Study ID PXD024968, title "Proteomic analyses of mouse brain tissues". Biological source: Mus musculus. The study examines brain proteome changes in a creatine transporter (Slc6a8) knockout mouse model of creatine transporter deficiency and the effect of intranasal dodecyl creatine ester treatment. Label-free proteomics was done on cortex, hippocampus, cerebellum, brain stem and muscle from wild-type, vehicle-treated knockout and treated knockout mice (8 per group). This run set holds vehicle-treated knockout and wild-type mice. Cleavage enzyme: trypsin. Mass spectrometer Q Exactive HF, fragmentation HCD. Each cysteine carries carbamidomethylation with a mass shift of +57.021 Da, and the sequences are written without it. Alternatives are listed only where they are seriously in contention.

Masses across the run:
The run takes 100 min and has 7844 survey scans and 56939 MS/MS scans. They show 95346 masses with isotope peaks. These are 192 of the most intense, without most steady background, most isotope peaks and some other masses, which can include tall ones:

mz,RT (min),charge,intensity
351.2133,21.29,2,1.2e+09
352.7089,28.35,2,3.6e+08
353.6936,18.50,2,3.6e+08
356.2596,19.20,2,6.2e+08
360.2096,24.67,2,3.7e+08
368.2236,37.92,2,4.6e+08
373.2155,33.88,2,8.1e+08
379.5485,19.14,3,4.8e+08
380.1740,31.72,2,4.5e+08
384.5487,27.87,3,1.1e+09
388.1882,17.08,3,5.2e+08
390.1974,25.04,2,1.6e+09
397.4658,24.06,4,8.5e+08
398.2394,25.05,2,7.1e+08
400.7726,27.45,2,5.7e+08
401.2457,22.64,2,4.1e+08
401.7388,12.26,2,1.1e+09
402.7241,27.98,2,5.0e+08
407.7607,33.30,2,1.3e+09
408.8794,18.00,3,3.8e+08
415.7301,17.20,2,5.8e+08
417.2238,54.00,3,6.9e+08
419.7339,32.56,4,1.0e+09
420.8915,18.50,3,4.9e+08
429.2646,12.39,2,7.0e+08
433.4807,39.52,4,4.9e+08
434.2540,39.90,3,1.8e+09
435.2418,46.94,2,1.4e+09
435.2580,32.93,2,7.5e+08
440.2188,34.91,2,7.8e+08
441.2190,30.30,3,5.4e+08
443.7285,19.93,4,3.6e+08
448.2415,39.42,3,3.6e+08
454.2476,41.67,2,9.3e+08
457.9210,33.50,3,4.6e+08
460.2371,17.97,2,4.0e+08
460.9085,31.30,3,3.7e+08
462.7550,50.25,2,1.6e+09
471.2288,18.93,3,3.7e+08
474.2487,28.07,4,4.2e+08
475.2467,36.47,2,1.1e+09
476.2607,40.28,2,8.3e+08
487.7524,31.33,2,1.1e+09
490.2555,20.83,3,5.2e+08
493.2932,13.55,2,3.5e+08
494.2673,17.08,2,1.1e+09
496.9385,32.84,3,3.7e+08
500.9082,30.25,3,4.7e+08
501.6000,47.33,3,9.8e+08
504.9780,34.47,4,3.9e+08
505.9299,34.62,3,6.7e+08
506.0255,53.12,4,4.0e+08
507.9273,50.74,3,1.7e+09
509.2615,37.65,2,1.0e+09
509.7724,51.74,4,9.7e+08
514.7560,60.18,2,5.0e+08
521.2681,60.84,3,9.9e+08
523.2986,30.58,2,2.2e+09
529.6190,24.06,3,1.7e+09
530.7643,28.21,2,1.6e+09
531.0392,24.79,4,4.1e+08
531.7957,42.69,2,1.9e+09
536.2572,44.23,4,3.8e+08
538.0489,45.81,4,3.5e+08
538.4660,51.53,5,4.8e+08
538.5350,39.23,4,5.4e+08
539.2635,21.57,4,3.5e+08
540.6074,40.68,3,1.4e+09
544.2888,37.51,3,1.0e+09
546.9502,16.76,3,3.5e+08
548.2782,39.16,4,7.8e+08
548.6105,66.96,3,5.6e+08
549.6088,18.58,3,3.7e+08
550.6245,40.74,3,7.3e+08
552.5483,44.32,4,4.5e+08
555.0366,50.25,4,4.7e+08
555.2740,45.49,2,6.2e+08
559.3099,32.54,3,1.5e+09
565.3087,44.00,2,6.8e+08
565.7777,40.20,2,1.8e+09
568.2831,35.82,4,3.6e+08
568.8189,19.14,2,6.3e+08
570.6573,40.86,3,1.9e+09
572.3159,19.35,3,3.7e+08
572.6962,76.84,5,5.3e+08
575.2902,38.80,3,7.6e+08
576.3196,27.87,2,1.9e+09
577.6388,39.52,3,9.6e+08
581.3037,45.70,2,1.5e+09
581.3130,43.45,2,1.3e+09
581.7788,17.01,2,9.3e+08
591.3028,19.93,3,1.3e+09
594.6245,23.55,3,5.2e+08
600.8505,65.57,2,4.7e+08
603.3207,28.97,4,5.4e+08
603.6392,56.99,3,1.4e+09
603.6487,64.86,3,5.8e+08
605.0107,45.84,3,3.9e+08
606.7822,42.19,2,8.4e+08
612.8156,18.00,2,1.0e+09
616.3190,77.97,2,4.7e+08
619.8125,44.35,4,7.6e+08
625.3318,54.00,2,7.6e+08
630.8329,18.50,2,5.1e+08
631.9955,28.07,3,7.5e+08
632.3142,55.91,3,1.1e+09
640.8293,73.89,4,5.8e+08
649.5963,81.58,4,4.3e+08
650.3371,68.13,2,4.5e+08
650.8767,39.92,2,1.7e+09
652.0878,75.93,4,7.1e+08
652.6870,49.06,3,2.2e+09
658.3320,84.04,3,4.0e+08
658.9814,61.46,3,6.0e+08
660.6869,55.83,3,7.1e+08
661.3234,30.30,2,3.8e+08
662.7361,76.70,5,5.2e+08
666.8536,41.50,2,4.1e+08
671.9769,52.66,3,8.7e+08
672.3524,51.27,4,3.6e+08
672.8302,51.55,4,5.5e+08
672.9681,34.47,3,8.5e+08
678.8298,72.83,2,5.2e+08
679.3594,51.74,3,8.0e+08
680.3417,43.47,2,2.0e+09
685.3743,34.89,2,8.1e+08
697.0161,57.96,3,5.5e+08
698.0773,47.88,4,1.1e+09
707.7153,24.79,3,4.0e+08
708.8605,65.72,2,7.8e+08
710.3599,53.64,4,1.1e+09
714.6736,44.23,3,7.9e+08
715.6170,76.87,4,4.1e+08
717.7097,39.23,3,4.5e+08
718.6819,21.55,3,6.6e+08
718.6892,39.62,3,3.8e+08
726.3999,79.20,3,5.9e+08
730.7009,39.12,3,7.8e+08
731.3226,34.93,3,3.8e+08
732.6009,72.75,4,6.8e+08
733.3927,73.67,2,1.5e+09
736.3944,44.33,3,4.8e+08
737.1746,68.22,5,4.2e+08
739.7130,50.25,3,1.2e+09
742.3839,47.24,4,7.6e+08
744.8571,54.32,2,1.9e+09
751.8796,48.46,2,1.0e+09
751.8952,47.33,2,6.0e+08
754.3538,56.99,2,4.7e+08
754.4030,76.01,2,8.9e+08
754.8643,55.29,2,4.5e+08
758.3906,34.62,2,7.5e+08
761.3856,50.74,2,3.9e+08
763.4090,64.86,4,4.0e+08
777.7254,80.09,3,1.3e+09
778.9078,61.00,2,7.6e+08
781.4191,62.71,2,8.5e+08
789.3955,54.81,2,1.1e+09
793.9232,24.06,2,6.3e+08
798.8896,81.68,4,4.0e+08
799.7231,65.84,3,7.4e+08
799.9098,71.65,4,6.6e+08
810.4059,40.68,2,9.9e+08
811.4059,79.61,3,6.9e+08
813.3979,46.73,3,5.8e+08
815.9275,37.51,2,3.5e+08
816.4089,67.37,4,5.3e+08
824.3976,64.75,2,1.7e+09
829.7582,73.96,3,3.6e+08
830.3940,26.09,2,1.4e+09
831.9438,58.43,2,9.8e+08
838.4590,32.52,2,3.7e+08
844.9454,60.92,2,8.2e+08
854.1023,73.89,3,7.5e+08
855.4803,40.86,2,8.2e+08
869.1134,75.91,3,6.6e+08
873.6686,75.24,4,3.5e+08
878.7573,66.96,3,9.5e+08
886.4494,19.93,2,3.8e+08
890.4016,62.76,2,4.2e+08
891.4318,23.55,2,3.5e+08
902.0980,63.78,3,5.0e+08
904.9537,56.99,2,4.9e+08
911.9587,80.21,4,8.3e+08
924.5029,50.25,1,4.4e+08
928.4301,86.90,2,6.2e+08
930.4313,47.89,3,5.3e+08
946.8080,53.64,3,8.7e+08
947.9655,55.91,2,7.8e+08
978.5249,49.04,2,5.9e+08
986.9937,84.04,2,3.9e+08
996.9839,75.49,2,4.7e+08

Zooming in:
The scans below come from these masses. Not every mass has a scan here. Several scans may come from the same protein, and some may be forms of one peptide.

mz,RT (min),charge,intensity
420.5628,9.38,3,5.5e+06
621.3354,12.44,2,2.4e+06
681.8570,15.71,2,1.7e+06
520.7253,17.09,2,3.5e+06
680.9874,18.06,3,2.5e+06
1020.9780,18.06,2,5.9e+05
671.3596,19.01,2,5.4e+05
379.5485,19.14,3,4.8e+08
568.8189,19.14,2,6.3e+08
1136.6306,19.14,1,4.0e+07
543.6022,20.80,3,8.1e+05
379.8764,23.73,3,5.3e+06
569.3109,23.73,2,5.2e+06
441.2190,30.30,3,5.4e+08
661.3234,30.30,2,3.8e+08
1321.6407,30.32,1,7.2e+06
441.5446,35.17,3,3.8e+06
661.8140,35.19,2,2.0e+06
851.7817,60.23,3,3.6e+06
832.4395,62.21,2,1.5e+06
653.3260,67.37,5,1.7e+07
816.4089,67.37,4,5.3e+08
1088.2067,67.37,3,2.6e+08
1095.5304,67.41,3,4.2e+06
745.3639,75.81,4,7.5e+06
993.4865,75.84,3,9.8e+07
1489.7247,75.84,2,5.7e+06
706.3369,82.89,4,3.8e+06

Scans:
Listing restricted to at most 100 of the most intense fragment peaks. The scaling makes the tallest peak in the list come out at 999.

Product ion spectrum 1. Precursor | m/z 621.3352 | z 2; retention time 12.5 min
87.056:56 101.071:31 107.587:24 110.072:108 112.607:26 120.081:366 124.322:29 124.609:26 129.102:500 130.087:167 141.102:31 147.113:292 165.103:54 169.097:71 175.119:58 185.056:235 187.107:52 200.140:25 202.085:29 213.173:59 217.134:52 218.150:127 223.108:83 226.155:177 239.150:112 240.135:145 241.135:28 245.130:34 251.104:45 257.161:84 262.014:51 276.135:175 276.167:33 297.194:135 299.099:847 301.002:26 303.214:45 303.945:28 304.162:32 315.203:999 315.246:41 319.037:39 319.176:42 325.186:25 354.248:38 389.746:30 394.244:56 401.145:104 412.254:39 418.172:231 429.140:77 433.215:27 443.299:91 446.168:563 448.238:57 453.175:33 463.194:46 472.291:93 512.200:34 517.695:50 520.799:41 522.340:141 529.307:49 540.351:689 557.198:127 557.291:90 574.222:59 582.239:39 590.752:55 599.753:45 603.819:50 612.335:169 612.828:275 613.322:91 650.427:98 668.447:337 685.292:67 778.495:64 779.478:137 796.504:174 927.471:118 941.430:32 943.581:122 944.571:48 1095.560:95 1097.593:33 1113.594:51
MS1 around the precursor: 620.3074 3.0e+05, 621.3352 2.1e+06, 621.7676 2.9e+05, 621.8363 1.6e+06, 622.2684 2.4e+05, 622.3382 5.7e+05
Rank 1: SNN(-17.03)FQKPKPAK
Certainty: low, 55%
Also possible: SN(-17.03)NFQKPKPAK, very low, 20%
The peaks do not settle the modification site.
Ion assignments (first sequence): 87.056 is N immonium, 101.071 is Q immonium, 120.081 is F immonium, 129.102 is y1-H2O, 130.087 is y1-NH3, 141.102 is PA-CO internal, 147.113 is y1, 169.097 is PA internal, 185.056 is b2-NH3, 200.140 is y2-H2O, 202.085 is b2, 218.150 is y2, 226.155 is KP internal, 257.161 is QK internal, 276.135 is FQ internal, 297.194 is y3-H2O, 299.099 is b3, 315.203 is y3, 354.248 is KPK internal, 394.244 is PKPA internal, 418.172 is a4, 429.140 is b4-NH3, 443.299 is y4, 446.168 is b4, 472.291 is y8^2+, 520.799 is y9^2+, 540.351 is y5, 557.198 is b5-NH3, 574.222 is b5, 612.335 is precursor-H2O^2+, 612.828 is precursor-NH3^2+, 668.447 is y6, 685.292 is b6-NH3, 779.478 is y7-NH3, 796.504 is y7, 927.471 is b8, 943.581 is y8, 1095.560 is b10

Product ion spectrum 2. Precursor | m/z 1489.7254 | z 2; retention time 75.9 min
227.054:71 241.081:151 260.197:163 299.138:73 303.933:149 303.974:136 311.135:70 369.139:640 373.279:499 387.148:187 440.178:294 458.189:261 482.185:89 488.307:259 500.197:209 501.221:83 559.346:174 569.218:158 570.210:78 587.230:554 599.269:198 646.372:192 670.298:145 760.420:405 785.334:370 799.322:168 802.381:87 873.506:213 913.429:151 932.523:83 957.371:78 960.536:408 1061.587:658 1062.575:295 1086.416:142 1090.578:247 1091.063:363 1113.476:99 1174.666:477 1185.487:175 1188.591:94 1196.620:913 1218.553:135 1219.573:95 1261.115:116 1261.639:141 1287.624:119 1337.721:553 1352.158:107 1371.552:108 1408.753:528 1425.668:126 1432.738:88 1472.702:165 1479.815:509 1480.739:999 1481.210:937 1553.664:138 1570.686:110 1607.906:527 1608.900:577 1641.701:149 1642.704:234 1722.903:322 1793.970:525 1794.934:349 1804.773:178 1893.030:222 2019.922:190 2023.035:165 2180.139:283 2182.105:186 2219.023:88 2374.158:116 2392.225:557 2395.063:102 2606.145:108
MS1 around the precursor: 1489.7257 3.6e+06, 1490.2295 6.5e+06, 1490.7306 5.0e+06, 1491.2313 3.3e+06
Rank 1: EEQAEPDGTEVADKAAYLTSLNSADLLK
Certainty: high, 99%
Ion assignments: 241.081 is b2-H2O, 260.197 is y2, 369.139 is b3-H2O, 373.279 is y3, 387.148 is b3, 440.178 is b4-H2O, 458.189 is b4, 488.307 is y4, 500.197 is PDGTE internal, 559.346 is y5, 569.218 is b5-H2O, 570.210 is b5-NH3, 587.230 is b5, 599.269 is PDGTEV internal, 646.372 is y6, 760.420 is y7, 799.322 is b7, 873.506 is y8, 957.371 is b9, 960.536 is y9, 1061.587 is y10, 1086.416 is b10, 1090.578 is y21^2+, 1174.666 is y11, 1185.487 is b11, 1196.620 is y23^2+, 1261.115 is y24^2+, 1337.721 is y12, 1352.158 is y26-NH3^2+, 1371.552 is b13, 1408.753 is y13, 1479.815 is y14, 1480.739 is precursor-H2O^2+, 1481.210 is precursor-NH3^2+, 1553.664 is b15-NH3, 1570.686 is b15, 1607.906 is y15, 1608.900 is y15 isotope, 1641.701 is b16, 1642.704 is b16 isotope, 1722.903 is y16, 1793.970 is y17, 1804.773 is b17, 1893.030 is y18, 2180.139 is y21, 2219.023 is b21, 2392.225 is y23, 2606.145 is b25

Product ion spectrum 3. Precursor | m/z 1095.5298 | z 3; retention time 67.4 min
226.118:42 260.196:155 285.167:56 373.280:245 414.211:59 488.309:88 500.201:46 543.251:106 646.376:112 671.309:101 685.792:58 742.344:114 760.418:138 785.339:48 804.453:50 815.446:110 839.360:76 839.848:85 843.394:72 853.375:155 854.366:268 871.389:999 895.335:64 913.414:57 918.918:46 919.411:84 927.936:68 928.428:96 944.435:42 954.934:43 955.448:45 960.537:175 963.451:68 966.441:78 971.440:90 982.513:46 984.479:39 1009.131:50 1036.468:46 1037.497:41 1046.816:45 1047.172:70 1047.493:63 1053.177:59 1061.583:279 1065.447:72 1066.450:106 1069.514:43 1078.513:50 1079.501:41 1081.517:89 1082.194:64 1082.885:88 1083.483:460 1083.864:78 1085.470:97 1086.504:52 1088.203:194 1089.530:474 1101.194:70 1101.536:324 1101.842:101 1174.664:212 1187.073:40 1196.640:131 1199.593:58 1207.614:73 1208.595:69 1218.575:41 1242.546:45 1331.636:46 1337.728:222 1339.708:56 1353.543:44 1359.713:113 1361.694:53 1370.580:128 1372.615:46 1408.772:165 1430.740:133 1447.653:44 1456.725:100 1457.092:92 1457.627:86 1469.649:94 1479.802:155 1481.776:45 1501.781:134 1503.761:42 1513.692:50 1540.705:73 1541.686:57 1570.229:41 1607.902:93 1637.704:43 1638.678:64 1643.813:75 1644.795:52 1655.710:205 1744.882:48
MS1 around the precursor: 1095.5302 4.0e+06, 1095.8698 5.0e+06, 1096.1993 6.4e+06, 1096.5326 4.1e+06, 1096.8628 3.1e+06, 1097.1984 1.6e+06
Against scan 2, the neutral mass is about 306.13 Da heavier. The peaks in common include scan 2's y7, y9, y10, y11, y12, y13, y14 and y15.
Rank 1: QREEQAEPDGTEVADKAAYLTSLNSADLLK with a sodium ion in place of a proton (+21.982 Da) (unlocalised)
Certainty: fairly high, 90%
Ion assignments: 260.196 is y2, 285.167 is b2, 373.280 is y3, 414.211 is b3, 488.309 is y4, 500.201 is PDGTE internal, 543.251 is b4, 646.376 is y6, 671.309 is b5, 685.792 is b12^2+, 742.344 is b6, 760.418 is y7, 804.453 is y15^2+, 839.360 is b15^2+, 843.394 is a7, 853.375 is b7-H2O, 854.366 is b7-NH3, 871.389 is b7, 960.537 is y9, 1061.583 is y10, 1065.447 is b9-H2O, 1066.450 is b9-NH3, 1089.530 is precursor-H2O^3+, 1174.664 is y11, 1207.614 is y23^2+, 1337.728 is y12, 1353.543 is b12-NH3, 1370.580 is b12, 1408.772 is y13, 1447.653 is b27-H2O^2+, 1469.649 is b13, 1479.802 is y14, 1607.902 is y15

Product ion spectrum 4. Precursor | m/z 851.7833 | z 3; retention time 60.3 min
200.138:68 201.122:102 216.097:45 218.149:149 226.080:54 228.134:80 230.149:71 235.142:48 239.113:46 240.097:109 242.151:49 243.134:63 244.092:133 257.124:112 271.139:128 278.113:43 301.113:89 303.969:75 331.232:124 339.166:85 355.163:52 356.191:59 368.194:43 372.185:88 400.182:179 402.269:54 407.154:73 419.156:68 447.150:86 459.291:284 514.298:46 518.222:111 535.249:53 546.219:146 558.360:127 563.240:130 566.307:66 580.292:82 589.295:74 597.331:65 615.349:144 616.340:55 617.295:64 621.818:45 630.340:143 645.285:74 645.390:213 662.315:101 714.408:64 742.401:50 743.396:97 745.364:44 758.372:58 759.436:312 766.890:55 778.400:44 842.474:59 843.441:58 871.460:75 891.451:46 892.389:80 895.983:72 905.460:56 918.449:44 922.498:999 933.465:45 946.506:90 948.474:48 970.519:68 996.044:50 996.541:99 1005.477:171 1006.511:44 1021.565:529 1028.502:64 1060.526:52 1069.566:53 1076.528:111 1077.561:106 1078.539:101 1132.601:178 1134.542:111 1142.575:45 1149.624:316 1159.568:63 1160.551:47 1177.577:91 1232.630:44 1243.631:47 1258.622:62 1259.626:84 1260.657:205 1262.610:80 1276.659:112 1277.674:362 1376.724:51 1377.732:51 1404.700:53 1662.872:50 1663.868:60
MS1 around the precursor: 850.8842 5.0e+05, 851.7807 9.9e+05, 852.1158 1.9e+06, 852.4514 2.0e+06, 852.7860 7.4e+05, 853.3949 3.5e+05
Rank 1: VGNEYVTKGQTVQQVYNSVGALAK
Certainty: high, 99%
Ion assignments: 200.138 is y2-H2O, 201.122 is y2-NH3, 216.097 is NE-CO internal, 218.149 is y2, 226.080 is NE-H2O internal, 228.134 is VQ internal, 230.149 is y5^2+, 244.092 is NE internal, 257.124 is QQ internal, 271.139 is b3, 278.113 is YN internal, 301.113 is GNE internal, 331.232 is y3, 356.191 is VQQ internal, 372.185 is a4, 400.182 is b4, 402.269 is y4, 407.154 is NEY internal, 459.291 is y5, 535.249 is a5, 546.219 is b5-NH3, 558.360 is y6, 563.240 is b5, 566.307 is y11-H2O^2+, 580.292 is b11-H2O^2+, 589.295 is b11^2+, 630.340 is y12-H2O^2+, 645.285 is b6-NH3, 645.390 is y7, 662.315 is b6, 742.401 is y8-NH3, 758.372 is b14-NH3^2+, 759.436 is y8, 766.890 is b14^2+, 891.451 is b8, 895.983 is y17^2+, 905.460 is y9-NH3, 922.498 is y9, 946.506 is y18^2+, 948.474 is b9, 996.044 is y19^2+, 996.541 is y19^2+ isotope, 1021.565 is y10, 1076.528 is b10, 1077.561 is y20^2+, 1132.601 is y11-NH3, 1149.624 is y11, 1159.568 is b11-H2O, 1160.551 is b11-NH3, 1177.577 is b11, 1258.622 is b12-H2O, 1259.626 is b12-NH3, 1260.657 is y12-NH3, 1276.659 is b12, 1277.674 is y12, 1376.724 is y13, 1377.732 is y13 isotope, 1404.700 is b13, 1662.872 is y16, 1663.868 is y16 isotope

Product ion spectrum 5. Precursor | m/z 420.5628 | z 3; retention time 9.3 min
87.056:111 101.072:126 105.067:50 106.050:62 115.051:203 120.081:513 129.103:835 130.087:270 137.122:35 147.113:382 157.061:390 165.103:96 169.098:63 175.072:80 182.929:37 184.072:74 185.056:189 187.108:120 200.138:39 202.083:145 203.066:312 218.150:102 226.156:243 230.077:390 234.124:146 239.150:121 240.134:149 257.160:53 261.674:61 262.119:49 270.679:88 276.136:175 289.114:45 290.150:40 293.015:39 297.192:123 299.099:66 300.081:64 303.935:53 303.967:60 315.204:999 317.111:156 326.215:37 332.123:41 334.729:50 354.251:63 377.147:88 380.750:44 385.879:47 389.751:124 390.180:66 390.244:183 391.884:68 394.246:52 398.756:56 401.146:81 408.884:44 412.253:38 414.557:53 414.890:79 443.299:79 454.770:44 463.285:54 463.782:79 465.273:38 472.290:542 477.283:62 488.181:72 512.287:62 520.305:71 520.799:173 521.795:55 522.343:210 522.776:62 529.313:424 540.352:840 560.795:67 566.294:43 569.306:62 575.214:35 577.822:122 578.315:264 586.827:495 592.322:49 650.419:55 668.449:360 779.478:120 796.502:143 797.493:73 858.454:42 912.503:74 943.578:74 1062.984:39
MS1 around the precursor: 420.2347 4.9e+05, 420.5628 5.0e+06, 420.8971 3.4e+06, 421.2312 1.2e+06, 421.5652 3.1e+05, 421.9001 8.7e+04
Rank 1: SN(+0.98)NFQKPKPAK
Certainty: medium, 80%
Also possible: SNN(+0.98)FQKPKPAK, very low, 15%
The peaks do not settle the modification site.
Ion assignments (first sequence): 87.056 is N immonium, 101.072 is Q immonium, 120.081 is F immonium, 129.103 is y1-H2O, 130.087 is y1-NH3, 147.113 is y1, 169.098 is PA internal, 175.072 is a2, 185.056 is b2-H2O, 200.138 is y2-H2O, 202.083 is N(+0.98)N-CO internal, 203.066 is b2, 218.150 is y2, 226.156 is KP internal, 230.077 is N(+0.98)N internal, 234.124 is NF-CO internal, 257.160 is QK internal, 262.119 is NF internal, 270.679 is y5^2+, 276.136 is FQ internal, 289.114 is a3, 297.192 is y3-H2O, 299.099 is b3-H2O, 300.081 is b3-NH3, 315.204 is y3, 317.111 is b3, 326.215 is y6-NH3^2+, 334.729 is y6^2+, 354.251 is KPK internal, 377.147 is N(+0.98)NF internal, 390.180 is NFQ internal, 390.244 is y7-NH3^2+, 394.246 is PKPA internal, 398.756 is y7^2+, 414.557 is precursor-H2O^3+, 414.890 is precursor-NH3^3+, 443.299 is y4, 463.782 is y8-NH3^2+, 472.290 is y8^2+, 520.799 is y9-NH3^2+, 529.313 is y9^2+, 540.352 is y5, 575.214 is b5-NH3, 578.315 is y10-NH3^2+, 586.827 is y10^2+, 668.449 is y6, 779.478 is y7-NH3, 796.502 is y7, 943.578 is y8

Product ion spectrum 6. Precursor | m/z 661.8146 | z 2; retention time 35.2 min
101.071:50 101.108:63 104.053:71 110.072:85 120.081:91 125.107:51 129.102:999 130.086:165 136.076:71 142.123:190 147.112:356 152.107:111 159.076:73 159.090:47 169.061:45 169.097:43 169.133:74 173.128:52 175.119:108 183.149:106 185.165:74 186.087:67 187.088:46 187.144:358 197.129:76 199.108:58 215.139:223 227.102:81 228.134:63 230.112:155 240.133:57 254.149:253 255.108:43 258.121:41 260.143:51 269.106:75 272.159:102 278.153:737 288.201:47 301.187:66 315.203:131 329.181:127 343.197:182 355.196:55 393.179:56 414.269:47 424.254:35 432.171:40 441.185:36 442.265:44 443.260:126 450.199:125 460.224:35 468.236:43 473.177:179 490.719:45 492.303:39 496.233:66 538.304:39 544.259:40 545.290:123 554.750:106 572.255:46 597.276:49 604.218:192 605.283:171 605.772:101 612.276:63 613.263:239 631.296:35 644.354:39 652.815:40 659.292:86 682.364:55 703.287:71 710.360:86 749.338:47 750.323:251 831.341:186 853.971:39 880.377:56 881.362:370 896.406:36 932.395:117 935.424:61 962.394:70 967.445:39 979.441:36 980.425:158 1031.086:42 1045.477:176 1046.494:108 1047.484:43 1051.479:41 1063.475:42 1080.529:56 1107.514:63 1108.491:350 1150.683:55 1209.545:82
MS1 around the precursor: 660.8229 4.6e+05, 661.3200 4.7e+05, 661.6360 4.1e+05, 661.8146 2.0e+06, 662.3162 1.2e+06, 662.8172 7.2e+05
Rank 1: LTGAVMHYGN(+0.98)MK
Certainty: high, 99%
Ion assignments: 101.108 is K immonium, 104.053 is M immonium, 110.072 is H immonium, 129.102 is y1-H2O, 130.086 is y1-NH3, 136.076 is Y immonium, 147.112 is y1, 159.076 is TG internal, 187.144 is a2, 197.129 is b2-H2O, 215.139 is b2, 228.134 is GAV internal, 230.112 is TGA internal, 254.149 is b3-H2O, 260.143 is y2-H2O, 269.106 is MH internal, 272.159 is b3, 278.153 is y2, 315.203 is a4, 329.181 is TGAV internal, 343.197 is b4, 393.179 is y3, 414.269 is a5, 424.254 is b5-H2O, 432.171 is MHY internal, 441.185 is y7^2+, 442.265 is b5, 450.199 is y4, 473.177 is HYGN(+0.98) internal, 490.719 is y8^2+, 554.750 is y10^2+, 613.263 is y5, 652.815 is precursor-H2O^2+, 710.360 is b7, 750.323 is y6, 881.362 is y7, 980.425 is y8, 1045.477 is b10, 1051.479 is y9, 1108.491 is y10, 1209.545 is y11

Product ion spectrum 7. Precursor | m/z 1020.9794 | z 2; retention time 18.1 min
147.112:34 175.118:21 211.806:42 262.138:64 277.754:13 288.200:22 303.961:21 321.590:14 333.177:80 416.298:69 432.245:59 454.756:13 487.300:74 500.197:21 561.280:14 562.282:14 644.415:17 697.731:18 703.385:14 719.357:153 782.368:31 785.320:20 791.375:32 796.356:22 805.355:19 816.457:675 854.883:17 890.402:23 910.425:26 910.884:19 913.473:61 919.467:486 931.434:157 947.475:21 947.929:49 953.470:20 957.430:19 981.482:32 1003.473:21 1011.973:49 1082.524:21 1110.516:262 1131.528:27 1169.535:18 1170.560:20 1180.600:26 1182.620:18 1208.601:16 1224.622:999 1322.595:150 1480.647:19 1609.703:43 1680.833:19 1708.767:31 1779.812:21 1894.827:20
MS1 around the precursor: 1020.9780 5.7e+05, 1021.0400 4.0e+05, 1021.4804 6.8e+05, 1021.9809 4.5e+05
Rank 1: (-17.03)-QKQREEQAEPDGTEVADK
Certainty: high, 99%
Ion assignments: 147.112 is y1, 262.138 is y2, 333.177 is y3, 432.245 is y4, 500.197 is PDGTE internal, 561.280 is y5, 719.357 is y7, 782.368 is b6, 796.356 is b14-H2O^2+, 805.355 is b14^2+, 854.883 is b15^2+, 890.402 is b16^2+, 910.425 is b7, 931.434 is y9, 947.929 is b17^2+, 981.482 is b8, 1011.973 is precursor-H2O^2+, 1082.524 is a9, 1110.516 is b9, 1131.528 is y11, 1322.595 is b11, 1480.647 is b13, 1609.703 is b14, 1708.767 is b15, 1779.812 is b16, 1894.827 is b17

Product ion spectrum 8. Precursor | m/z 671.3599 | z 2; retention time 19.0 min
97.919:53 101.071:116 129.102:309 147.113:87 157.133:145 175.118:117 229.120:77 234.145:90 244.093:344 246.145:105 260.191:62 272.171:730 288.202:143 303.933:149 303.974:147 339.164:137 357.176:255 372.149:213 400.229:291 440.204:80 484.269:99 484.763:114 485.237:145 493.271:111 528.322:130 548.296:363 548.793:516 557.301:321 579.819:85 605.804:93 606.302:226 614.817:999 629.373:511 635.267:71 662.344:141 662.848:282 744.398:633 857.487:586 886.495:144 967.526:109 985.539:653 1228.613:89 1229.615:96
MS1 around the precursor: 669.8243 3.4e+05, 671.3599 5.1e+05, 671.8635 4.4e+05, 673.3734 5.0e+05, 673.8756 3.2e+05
Rank 1: IN(+0.98)QQLDTKQPR
Certainty: high, 99%
Ion assignments: 101.071 is Q immonium, 175.118 is y1, 229.120 is b2, 244.093 is N(+0.98)Q internal, 272.171 is y2, 339.164 is b3-H2O, 357.176 is b3, 372.149 is N(+0.98)QQ internal, 400.229 is y3, 484.269 is y8-H2O^2+, 484.763 is y8-NH3^2+, 485.237 is b4, 493.271 is y8^2+, 528.322 is y4, 548.296 is y9-H2O^2+, 548.793 is y9-NH3^2+, 557.301 is y9^2+, 605.804 is y10-H2O^2+, 606.302 is y10-NH3^2+, 614.817 is y10^2+, 629.373 is y5, 662.344 is precursor-H2O^2+, 662.848 is precursor-NH3^2+, 744.398 is y6, 857.487 is y7, 967.526 is y8-H2O, 985.539 is y8, 1228.613 is y10, 1229.615 is y10 isotope

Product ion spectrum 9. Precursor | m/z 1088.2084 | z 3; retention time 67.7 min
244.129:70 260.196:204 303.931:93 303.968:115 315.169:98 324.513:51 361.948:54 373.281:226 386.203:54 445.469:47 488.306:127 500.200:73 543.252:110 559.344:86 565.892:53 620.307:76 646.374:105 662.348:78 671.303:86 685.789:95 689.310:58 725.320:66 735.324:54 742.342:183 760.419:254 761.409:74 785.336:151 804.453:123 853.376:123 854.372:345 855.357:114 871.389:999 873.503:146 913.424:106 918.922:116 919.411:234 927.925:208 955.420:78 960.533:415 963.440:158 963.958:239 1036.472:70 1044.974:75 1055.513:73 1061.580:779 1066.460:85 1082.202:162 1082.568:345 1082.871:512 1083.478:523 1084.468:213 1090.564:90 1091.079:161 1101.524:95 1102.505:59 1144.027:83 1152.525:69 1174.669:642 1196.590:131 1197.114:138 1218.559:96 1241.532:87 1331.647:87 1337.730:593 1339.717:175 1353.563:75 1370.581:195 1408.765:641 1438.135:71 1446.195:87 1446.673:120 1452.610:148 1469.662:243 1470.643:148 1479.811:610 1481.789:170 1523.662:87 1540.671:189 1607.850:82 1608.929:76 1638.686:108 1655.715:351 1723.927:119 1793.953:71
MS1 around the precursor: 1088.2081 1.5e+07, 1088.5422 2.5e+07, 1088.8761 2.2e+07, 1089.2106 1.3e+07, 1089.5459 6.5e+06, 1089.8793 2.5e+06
Relative to scan 3, this peptide measures about 21.96 Da lighter. The peaks in common include that scan's y7, y9, y10, y11, y12, y13, y14 and y15^2+.
Rank 1: QREEQAEPDGTEVADKAAYLTSLNSADLLK
Certainty: high, 99%
Ion assignments: 244.129 is DK internal, 260.196 is y2, 373.281 is y3, 386.203 is ADKA internal, 488.306 is y4, 500.200 is PDGTE internal, 543.252 is b4, 559.344 is y5, 646.374 is y6, 671.303 is b5, 685.789 is b12^2+, 725.320 is b6-NH3, 735.324 is b13^2+, 742.342 is b6, 760.419 is y7, 804.453 is y15^2+, 853.376 is b7-H2O, 854.372 is b7-NH3, 871.389 is b7, 873.503 is y8, 918.922 is b17-H2O^2+, 919.411 is b17-NH3^2+, 927.925 is b17^2+, 960.533 is y9, 963.440 is b18^2+, 1036.472 is b19-NH3^2+, 1044.974 is b19^2+, 1061.580 is y10, 1082.202 is precursor-H2O^3+, 1083.478 is b9, 1090.564 is y21^2+, 1101.524 is b20^2+, 1174.669 is y11, 1241.532 is b11, 1337.730 is y12, 1353.563 is b12-NH3, 1370.581 is b12, 1408.765 is y13, 1452.610 is b13-NH3, 1469.662 is b13, 1479.811 is y14, 1523.662 is b14-NH3, 1540.671 is b14, 1638.686 is b15-NH3, 1655.715 is b15, 1793.953 is y17

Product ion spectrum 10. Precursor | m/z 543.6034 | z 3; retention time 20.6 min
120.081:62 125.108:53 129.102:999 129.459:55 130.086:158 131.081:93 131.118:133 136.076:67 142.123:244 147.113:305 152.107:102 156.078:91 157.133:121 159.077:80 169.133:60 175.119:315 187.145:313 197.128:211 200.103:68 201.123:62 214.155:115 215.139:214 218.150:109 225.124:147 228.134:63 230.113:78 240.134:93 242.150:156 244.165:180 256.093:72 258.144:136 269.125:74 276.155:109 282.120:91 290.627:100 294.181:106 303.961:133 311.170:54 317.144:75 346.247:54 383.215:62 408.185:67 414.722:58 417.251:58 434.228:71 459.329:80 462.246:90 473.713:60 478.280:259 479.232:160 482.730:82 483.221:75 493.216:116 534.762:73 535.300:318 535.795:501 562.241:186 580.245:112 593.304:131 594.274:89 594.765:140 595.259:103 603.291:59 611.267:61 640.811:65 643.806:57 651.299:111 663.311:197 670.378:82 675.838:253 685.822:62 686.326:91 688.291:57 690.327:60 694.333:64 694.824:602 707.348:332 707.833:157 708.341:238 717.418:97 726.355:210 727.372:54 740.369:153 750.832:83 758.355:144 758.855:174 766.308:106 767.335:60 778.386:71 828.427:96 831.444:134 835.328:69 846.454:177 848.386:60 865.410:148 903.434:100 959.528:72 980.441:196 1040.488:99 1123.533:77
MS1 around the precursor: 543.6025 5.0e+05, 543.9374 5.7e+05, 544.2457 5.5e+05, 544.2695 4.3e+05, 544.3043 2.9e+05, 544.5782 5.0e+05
Against scan 6, the neutral mass is about 306.17 Da heavier. The peaks in common include scan 6's b2 and y1. Shifted by that mass, divided by the ion's charge: that scan's y7^2+ to 594.274 (y9^2+ here), y8^2+ to 643.806 (y10^2+ here), y10^2+ to 707.833 (y12^2+ here).
Rank 1: LTGAVM(+15.99)HYGNM(+15.99)KFK
Certainty: high, 99%
Ion assignments: 120.081 is F immonium, 129.102 is y1-H2O, 130.086 is y1-NH3, 136.076 is Y immonium, 147.113 is y1, 187.145 is a2, 197.128 is b2-H2O, 215.139 is b2, 228.134 is GAV internal, 230.113 is TGA internal, 244.165 is a3, 294.181 is y2, 594.274 is y9^2+, 595.259 is b11-H2O^2+, 643.806 is y10^2+, 675.838 is y12-CH4SO^2+, 707.833 is y12^2+, 708.341 is b7-H2O, 726.355 is b7, 740.369 is y6, 758.355 is y13^2+, 758.855 is y13^2+ isotope, 903.434 is y7, 1040.488 is y8, 1123.533 is y9-CH4SO

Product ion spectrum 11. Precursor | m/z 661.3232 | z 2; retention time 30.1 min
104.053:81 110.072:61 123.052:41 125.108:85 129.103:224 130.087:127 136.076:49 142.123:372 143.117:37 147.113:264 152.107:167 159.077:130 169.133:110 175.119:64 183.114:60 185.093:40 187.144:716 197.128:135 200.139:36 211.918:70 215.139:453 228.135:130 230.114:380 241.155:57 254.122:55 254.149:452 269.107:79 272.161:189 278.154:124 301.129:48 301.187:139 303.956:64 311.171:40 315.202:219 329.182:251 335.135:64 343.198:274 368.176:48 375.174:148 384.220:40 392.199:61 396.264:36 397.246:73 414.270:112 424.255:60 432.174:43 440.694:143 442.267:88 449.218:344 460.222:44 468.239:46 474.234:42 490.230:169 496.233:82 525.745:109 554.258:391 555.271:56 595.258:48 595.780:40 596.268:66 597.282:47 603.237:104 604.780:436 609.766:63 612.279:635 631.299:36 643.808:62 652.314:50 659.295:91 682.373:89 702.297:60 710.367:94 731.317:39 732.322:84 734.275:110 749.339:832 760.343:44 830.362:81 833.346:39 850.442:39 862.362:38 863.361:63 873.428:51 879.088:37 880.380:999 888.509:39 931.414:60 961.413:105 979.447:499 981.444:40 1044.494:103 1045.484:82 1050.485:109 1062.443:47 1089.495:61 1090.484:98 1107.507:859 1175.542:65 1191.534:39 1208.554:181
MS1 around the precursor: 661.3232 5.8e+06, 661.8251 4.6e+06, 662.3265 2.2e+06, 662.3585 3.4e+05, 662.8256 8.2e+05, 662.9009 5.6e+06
Relative to scan 6, this peptide measures about 0.98 Da lighter. Recurring here: scan 6's b2, b3, b4, b5, b7, y1 and y2. Moved by the same mass: that scan's b10 to 1044.494, y3 to 392.199, y4 to 449.218, y5 to 612.279, y6 to 749.339.
Rank 1: LTGAVMHYGNMK
Certainty: high, 99%
Ion assignments: 104.053 is M immonium, 110.072 is H immonium, 129.103 is y1-H2O, 130.087 is y1-NH3, 136.076 is Y immonium, 147.113 is y1, 159.077 is TG internal, 187.144 is a2, 197.128 is b2-H2O, 215.139 is b2, 228.135 is GAV internal, 230.114 is TGA internal, 254.149 is b3-H2O, 269.107 is MH internal, 272.161 is b3, 278.154 is y2, 301.129 is HY internal, 315.202 is a4, 329.182 is TGAV internal, 335.135 is YGN internal, 343.198 is b4, 368.176 is VMH internal, 375.174 is y6^2+, 392.199 is y3, 414.270 is a5, 424.255 is b5-H2O, 440.694 is y7^2+, 442.267 is b5, 449.218 is y4, 490.230 is y8^2+, 525.745 is y9^2+, 554.258 is y10^2+, 595.258 is y5-NH3, 595.780 is y11-H2O^2+, 596.268 is y11-NH3^2+, 604.780 is y11^2+, 612.279 is y5, 652.314 is precursor-H2O^2+, 682.373 is a7, 710.367 is b7, 749.339 is y6, 863.361 is y7-NH3, 873.428 is b8, 880.380 is y7, 979.447 is y8, 1044.494 is b10, 1050.485 is y9, 1090.484 is y10-NH3, 1107.507 is y10, 1175.542 is b11, 1191.534 is y11-NH3, 1208.554 is y11

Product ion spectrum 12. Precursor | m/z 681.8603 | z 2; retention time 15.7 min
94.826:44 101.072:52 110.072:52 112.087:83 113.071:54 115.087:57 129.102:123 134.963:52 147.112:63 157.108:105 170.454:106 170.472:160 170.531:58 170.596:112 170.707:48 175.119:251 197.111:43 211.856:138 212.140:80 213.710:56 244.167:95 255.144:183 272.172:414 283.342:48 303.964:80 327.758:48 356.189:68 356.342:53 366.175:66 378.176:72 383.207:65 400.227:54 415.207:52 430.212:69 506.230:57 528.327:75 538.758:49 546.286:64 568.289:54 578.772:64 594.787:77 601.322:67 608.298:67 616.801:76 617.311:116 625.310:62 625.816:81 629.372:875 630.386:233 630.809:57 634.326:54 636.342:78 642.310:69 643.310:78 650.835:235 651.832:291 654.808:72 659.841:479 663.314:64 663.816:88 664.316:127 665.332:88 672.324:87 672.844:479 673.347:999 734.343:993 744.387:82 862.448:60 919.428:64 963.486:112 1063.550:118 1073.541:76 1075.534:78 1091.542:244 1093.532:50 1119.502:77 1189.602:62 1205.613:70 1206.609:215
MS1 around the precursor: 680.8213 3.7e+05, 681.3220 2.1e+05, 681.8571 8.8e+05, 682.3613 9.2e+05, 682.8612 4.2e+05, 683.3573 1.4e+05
Rank 1: unknown

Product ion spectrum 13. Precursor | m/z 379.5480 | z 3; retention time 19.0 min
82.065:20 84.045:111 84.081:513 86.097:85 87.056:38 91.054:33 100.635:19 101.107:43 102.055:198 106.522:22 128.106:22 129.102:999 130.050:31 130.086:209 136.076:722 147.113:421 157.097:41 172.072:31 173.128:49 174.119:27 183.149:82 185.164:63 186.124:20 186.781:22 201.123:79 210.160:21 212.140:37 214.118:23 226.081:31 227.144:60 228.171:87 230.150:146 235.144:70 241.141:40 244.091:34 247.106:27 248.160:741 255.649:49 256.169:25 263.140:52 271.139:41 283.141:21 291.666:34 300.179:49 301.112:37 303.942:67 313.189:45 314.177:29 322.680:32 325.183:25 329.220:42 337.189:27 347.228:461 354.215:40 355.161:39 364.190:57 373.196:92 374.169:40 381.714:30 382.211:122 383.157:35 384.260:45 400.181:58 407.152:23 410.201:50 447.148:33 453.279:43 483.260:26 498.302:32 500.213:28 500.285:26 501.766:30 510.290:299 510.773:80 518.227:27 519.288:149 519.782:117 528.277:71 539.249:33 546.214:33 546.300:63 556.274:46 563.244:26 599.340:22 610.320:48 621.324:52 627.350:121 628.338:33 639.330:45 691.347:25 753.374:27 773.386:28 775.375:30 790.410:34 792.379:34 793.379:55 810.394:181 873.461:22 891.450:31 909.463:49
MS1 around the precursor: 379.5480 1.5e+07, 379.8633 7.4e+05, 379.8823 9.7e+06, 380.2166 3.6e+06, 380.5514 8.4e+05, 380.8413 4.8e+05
Rank 1: VKVGNEYVTK
Certainty: high, 99%
Ion assignments: 84.045 is E-H2O immonium, 84.081 is K-NH3 immonium, 87.056 is N immonium, 101.107 is K immonium, 102.055 is E immonium, 129.102 is y1-H2O, 130.086 is y1-NH3, 136.076 is Y immonium, 147.113 is y1, 157.097 is VG internal, 172.072 is GN internal, 173.128 is VT-CO internal, 174.119 is y3^2+, 201.123 is VT internal, 210.160 is b2-H2O, 226.081 is NE-H2O internal, 228.171 is b2, 230.150 is y2-H2O, 235.144 is YV-CO internal, 241.141 is b5-NH3^2+, 244.091 is NE internal, 248.160 is y2, 255.649 is y4^2+, 263.140 is YV internal, 271.139 is VGN internal, 301.112 is GNE internal, 314.177 is b6^2+, 329.220 is y3-H2O, 347.228 is y3, 384.260 is b4, 400.181 is VGNE internal, 407.152 is NEY internal, 498.302 is b5, 510.290 is y4, 510.773 is y9-NH3^2+, 519.288 is y9^2+, 610.320 is b6-NH3, 621.324 is y5-H2O, 627.350 is b6, 639.330 is y5, 753.374 is y6, 773.386 is b7-NH3, 790.410 is b7, 792.379 is y7-H2O, 793.379 is y7-NH3, 810.394 is y7, 891.450 is y8-H2O, 909.463 is y8

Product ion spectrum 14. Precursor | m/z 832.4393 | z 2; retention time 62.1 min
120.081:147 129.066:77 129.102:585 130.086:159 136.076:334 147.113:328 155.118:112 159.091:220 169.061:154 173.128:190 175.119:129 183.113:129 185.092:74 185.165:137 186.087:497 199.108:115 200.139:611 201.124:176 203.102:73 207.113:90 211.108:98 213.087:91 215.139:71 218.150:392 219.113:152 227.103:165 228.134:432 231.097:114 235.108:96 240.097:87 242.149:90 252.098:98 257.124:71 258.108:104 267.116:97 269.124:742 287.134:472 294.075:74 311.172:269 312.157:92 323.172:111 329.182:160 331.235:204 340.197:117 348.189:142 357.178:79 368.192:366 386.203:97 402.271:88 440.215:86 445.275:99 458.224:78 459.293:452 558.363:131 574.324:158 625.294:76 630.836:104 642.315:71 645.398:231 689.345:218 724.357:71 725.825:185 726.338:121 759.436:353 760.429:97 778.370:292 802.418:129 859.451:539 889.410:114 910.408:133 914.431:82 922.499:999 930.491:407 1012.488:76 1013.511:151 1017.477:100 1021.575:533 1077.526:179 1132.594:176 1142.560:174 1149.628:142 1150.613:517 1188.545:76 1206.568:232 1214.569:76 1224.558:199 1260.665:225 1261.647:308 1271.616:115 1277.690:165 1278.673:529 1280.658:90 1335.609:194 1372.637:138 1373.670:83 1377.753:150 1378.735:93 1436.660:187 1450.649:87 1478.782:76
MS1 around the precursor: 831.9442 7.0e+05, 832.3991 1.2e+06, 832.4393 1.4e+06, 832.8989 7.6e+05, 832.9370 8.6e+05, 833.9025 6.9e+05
Relative to scan 4, the neutral mass is about 889.46 Da lighter. The peaks in common include that scan's y3, y4, y5, y6, y7, y8, y9 and y10.
Rank 1: GQTVQQ(+0.98)VYNSVGALAK
Certainty: medium, 65%
Also possible: GQTVQ(+0.98)QVYNSVGALAK, very low, 30%
The peaks do not settle the modification site.
Ion assignments (first sequence): 129.066 is GA internal, 129.102 is y1-H2O, 130.086 is y1-NH3, 136.076 is Y immonium, 147.113 is y1, 169.061 is b2-NH3, 186.087 is b2, 200.139 is y2-H2O, 201.124 is y2-NH3, 218.150 is y2, 228.134 is VQ internal, 242.149 is GAL internal, 258.108 is QQ(+0.98) internal, 269.124 is b3-H2O, 287.134 is b3, 311.172 is QTV-H2O internal, 329.182 is QTV internal, 331.235 is y3, 357.178 is VQQ(+0.98) internal, 368.192 is b4-H2O, 386.203 is b4, 402.271 is y4, 458.224 is TVQQ(+0.98) internal, 459.293 is y5, 558.363 is y6, 625.294 is b6-H2O, 630.836 is y12-H2O^2+, 645.398 is y7, 724.357 is b7-H2O, 759.436 is y8, 922.499 is y9, 1021.575 is y10, 1132.594 is y11-H2O, 1150.613 is y11, 1188.545 is b11-NH3, 1260.665 is y12-H2O, 1261.647 is y12-NH3, 1278.673 is y12, 1377.753 is y13, 1478.782 is y14

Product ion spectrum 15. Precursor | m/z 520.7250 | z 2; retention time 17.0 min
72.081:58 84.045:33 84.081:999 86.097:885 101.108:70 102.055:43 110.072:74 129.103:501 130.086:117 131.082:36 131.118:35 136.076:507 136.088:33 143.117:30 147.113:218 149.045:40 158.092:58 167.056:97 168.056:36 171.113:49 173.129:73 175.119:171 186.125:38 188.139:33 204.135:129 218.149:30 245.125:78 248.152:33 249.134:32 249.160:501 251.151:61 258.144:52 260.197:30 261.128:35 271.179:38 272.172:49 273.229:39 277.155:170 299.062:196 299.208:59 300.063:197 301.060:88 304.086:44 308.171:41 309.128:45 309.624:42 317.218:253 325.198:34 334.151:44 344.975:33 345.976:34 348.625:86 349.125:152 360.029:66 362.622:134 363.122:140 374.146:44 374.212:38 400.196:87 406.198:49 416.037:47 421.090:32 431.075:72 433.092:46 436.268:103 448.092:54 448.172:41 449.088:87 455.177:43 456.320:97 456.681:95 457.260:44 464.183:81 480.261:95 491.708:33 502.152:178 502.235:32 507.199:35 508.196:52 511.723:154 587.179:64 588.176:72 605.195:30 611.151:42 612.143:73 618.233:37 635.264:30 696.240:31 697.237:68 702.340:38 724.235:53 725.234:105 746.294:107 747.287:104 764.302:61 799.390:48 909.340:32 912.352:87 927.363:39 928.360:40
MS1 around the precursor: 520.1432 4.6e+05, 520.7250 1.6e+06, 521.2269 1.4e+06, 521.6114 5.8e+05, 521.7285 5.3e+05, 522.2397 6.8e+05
Rank 1: LYEQHLGK plus an iron(III) ion in place of three protons (+52.911 Da), site not determined
Certainty: fairly high, 90%
Ion assignments: 84.045 is Q-NH3 immonium, 84.081 is K-NH3 immonium, 86.097 is L/I immonium, 101.108 is K immonium, 110.072 is H immonium, 129.103 is y1-H2O, 130.086 is y1-NH3, 136.076 is Y immonium, 147.113 is y1, 186.125 is y2-H2O, 204.135 is y2, 249.160 is a2, 277.155 is b2, 299.208 is y3-H2O, 317.218 is y3, 362.622 is b5^2+, 436.268 is y4-H2O, 455.177 is y7-H2O^2+, 464.183 is y7^2+, 511.723 is precursor-H2O^2+, 587.179 is b4, 611.151 is YE(+52.91)QH internal, 696.240 is a5, 724.235 is b5, 746.294 is y6-H2O, 764.302 is y6, 909.340 is y7-H2O, 927.363 is y7, 928.360 is y7 isotope

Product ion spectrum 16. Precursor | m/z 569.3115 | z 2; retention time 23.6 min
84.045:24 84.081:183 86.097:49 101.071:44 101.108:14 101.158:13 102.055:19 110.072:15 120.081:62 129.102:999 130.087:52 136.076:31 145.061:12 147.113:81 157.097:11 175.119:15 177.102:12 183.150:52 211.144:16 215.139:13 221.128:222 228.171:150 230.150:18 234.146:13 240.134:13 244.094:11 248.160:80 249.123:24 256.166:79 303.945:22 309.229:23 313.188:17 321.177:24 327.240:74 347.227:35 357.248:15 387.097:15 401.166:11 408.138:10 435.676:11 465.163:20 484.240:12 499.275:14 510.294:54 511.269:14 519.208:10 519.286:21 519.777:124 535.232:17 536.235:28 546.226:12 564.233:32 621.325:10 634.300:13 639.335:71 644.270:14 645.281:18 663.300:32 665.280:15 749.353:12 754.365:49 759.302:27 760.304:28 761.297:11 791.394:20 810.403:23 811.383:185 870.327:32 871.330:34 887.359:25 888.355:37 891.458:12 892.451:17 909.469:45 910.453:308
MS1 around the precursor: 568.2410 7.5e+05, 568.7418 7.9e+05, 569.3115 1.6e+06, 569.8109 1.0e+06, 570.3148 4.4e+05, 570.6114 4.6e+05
Compared with scan 13, the neutral mass is about 0.99 Da heavier. The peaks in common include scan 13's b2, y1, y2, y3, y4 and y5. Shifted by that mass, divided by the ion's charge: that scan's b7 to 791.394, y6 to 754.365, y7 to 811.383, y8 to 910.453, y9^2+ to 519.777.
Rank 1: VKVGN(+0.98)EYVTK
Certainty: high, 99%
Ion assignments: 84.045 is E-H2O immonium, 84.081 is K-NH3 immonium, 101.108 is K immonium, 102.055 is E immonium, 129.102 is y1-H2O, 130.087 is y1-NH3, 136.076 is Y immonium, 147.113 is y1, 211.144 is b2-NH3, 228.171 is b2, 230.150 is y2-H2O, 248.160 is y2, 309.229 is b3-H2O, 327.240 is b3, 347.227 is y3, 401.166 is VGN(+0.98)E internal, 408.138 is N(+0.98)EY internal, 465.163 is GN(+0.98)EY internal, 510.294 is y4, 511.269 is y9-NH3^2+, 519.777 is y9^2+, 621.325 is y5-H2O, 639.335 is y5, 754.365 is y6, 791.394 is b7, 811.383 is y7, 910.453 is y8

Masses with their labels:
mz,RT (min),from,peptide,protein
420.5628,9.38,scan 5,SN(+0.98)NFQKPKPAK (site uncertain),Myh4 (or a close relative)
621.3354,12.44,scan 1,SNN(-17.03)FQKPKPAK (uncertain),"Myh4 (or a close relative), if the peptide is right"
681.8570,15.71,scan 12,unassigned,-
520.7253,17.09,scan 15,"LYEQHLGK plus an iron(III) ion in place of three protons (+52.911 Da), site not determined",Myh4 (or a close relative)
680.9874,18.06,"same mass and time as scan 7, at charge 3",(-17.03)-QKQREEQAEPDGTEVADK,Myh4 (or a close relative)
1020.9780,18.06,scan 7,(-17.03)-QKQREEQAEPDGTEVADK,Myh4 (or a close relative)
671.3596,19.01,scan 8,IN(+0.98)QQLDTKQPR,Myh4 (or a close relative)
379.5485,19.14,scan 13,VKVGNEYVTK,Myh4 (or a close relative)
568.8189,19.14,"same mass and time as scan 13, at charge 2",VKVGNEYVTK,Myh4 (or a close relative)
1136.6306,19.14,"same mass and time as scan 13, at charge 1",VKVGNEYVTK,Myh4 (or a close relative)
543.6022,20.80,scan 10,LTGAVM(+15.99)HYGNM(+15.99)KFK,Myh4 (or a close relative)
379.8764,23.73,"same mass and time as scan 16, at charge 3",VKVGN(+0.98)EYVTK,Myh4 (or a close relative)
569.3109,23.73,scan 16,VKVGN(+0.98)EYVTK,Myh4 (or a close relative)
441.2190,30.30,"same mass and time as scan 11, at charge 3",LTGAVMHYGNMK,Myh4 (or a close relative)
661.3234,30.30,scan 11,LTGAVMHYGNMK,Myh4 (or a close relative)
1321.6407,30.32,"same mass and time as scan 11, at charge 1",LTGAVMHYGNMK,Myh4 (or a close relative)
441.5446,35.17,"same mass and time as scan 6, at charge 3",LTGAVMHYGN(+0.98)MK,Myh4 (or a close relative)
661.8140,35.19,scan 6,LTGAVMHYGN(+0.98)MK,Myh4 (or a close relative)
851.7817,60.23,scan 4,VGNEYVTKGQTVQQVYNSVGALAK,Myh4 (or a close relative)
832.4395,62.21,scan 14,GQTVQQ(+0.98)VYNSVGALAK (site uncertain),Myh4 (or a close relative)
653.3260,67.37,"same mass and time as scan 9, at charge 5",QREEQAEPDGTEVADKAAYLTSLNSADLLK,Myh4
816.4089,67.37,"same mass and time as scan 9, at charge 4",QREEQAEPDGTEVADKAAYLTSLNSADLLK,Myh4
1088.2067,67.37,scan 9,QREEQAEPDGTEVADKAAYLTSLNSADLLK,Myh4
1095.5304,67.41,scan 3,QREEQAEPDGTEVADKAAYLTSLNSADLLK with a sodium ion in place of a proton (+21.982 Da); the site is not settled,Myh4
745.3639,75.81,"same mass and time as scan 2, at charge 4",EEQAEPDGTEVADKAAYLTSLNSADLLK,Myh4
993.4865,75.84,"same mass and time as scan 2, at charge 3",EEQAEPDGTEVADKAAYLTSLNSADLLK,Myh4
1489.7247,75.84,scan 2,EEQAEPDGTEVADKAAYLTSLNSADLLK,Myh4
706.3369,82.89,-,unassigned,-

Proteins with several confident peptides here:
- Scans 2, 3, 4, 5, 6, 7, 8, 9, 10, 11, 13, 14, 15 and 16: 11 peptides of Myosin-4 (Myh4, Q5SX39). These scans cover residues 355-400, 407-432, 446-456 and 555-573 of its 1939 residues. 9 of the peptides could also come from a close relative. Scan 1 may belong here too.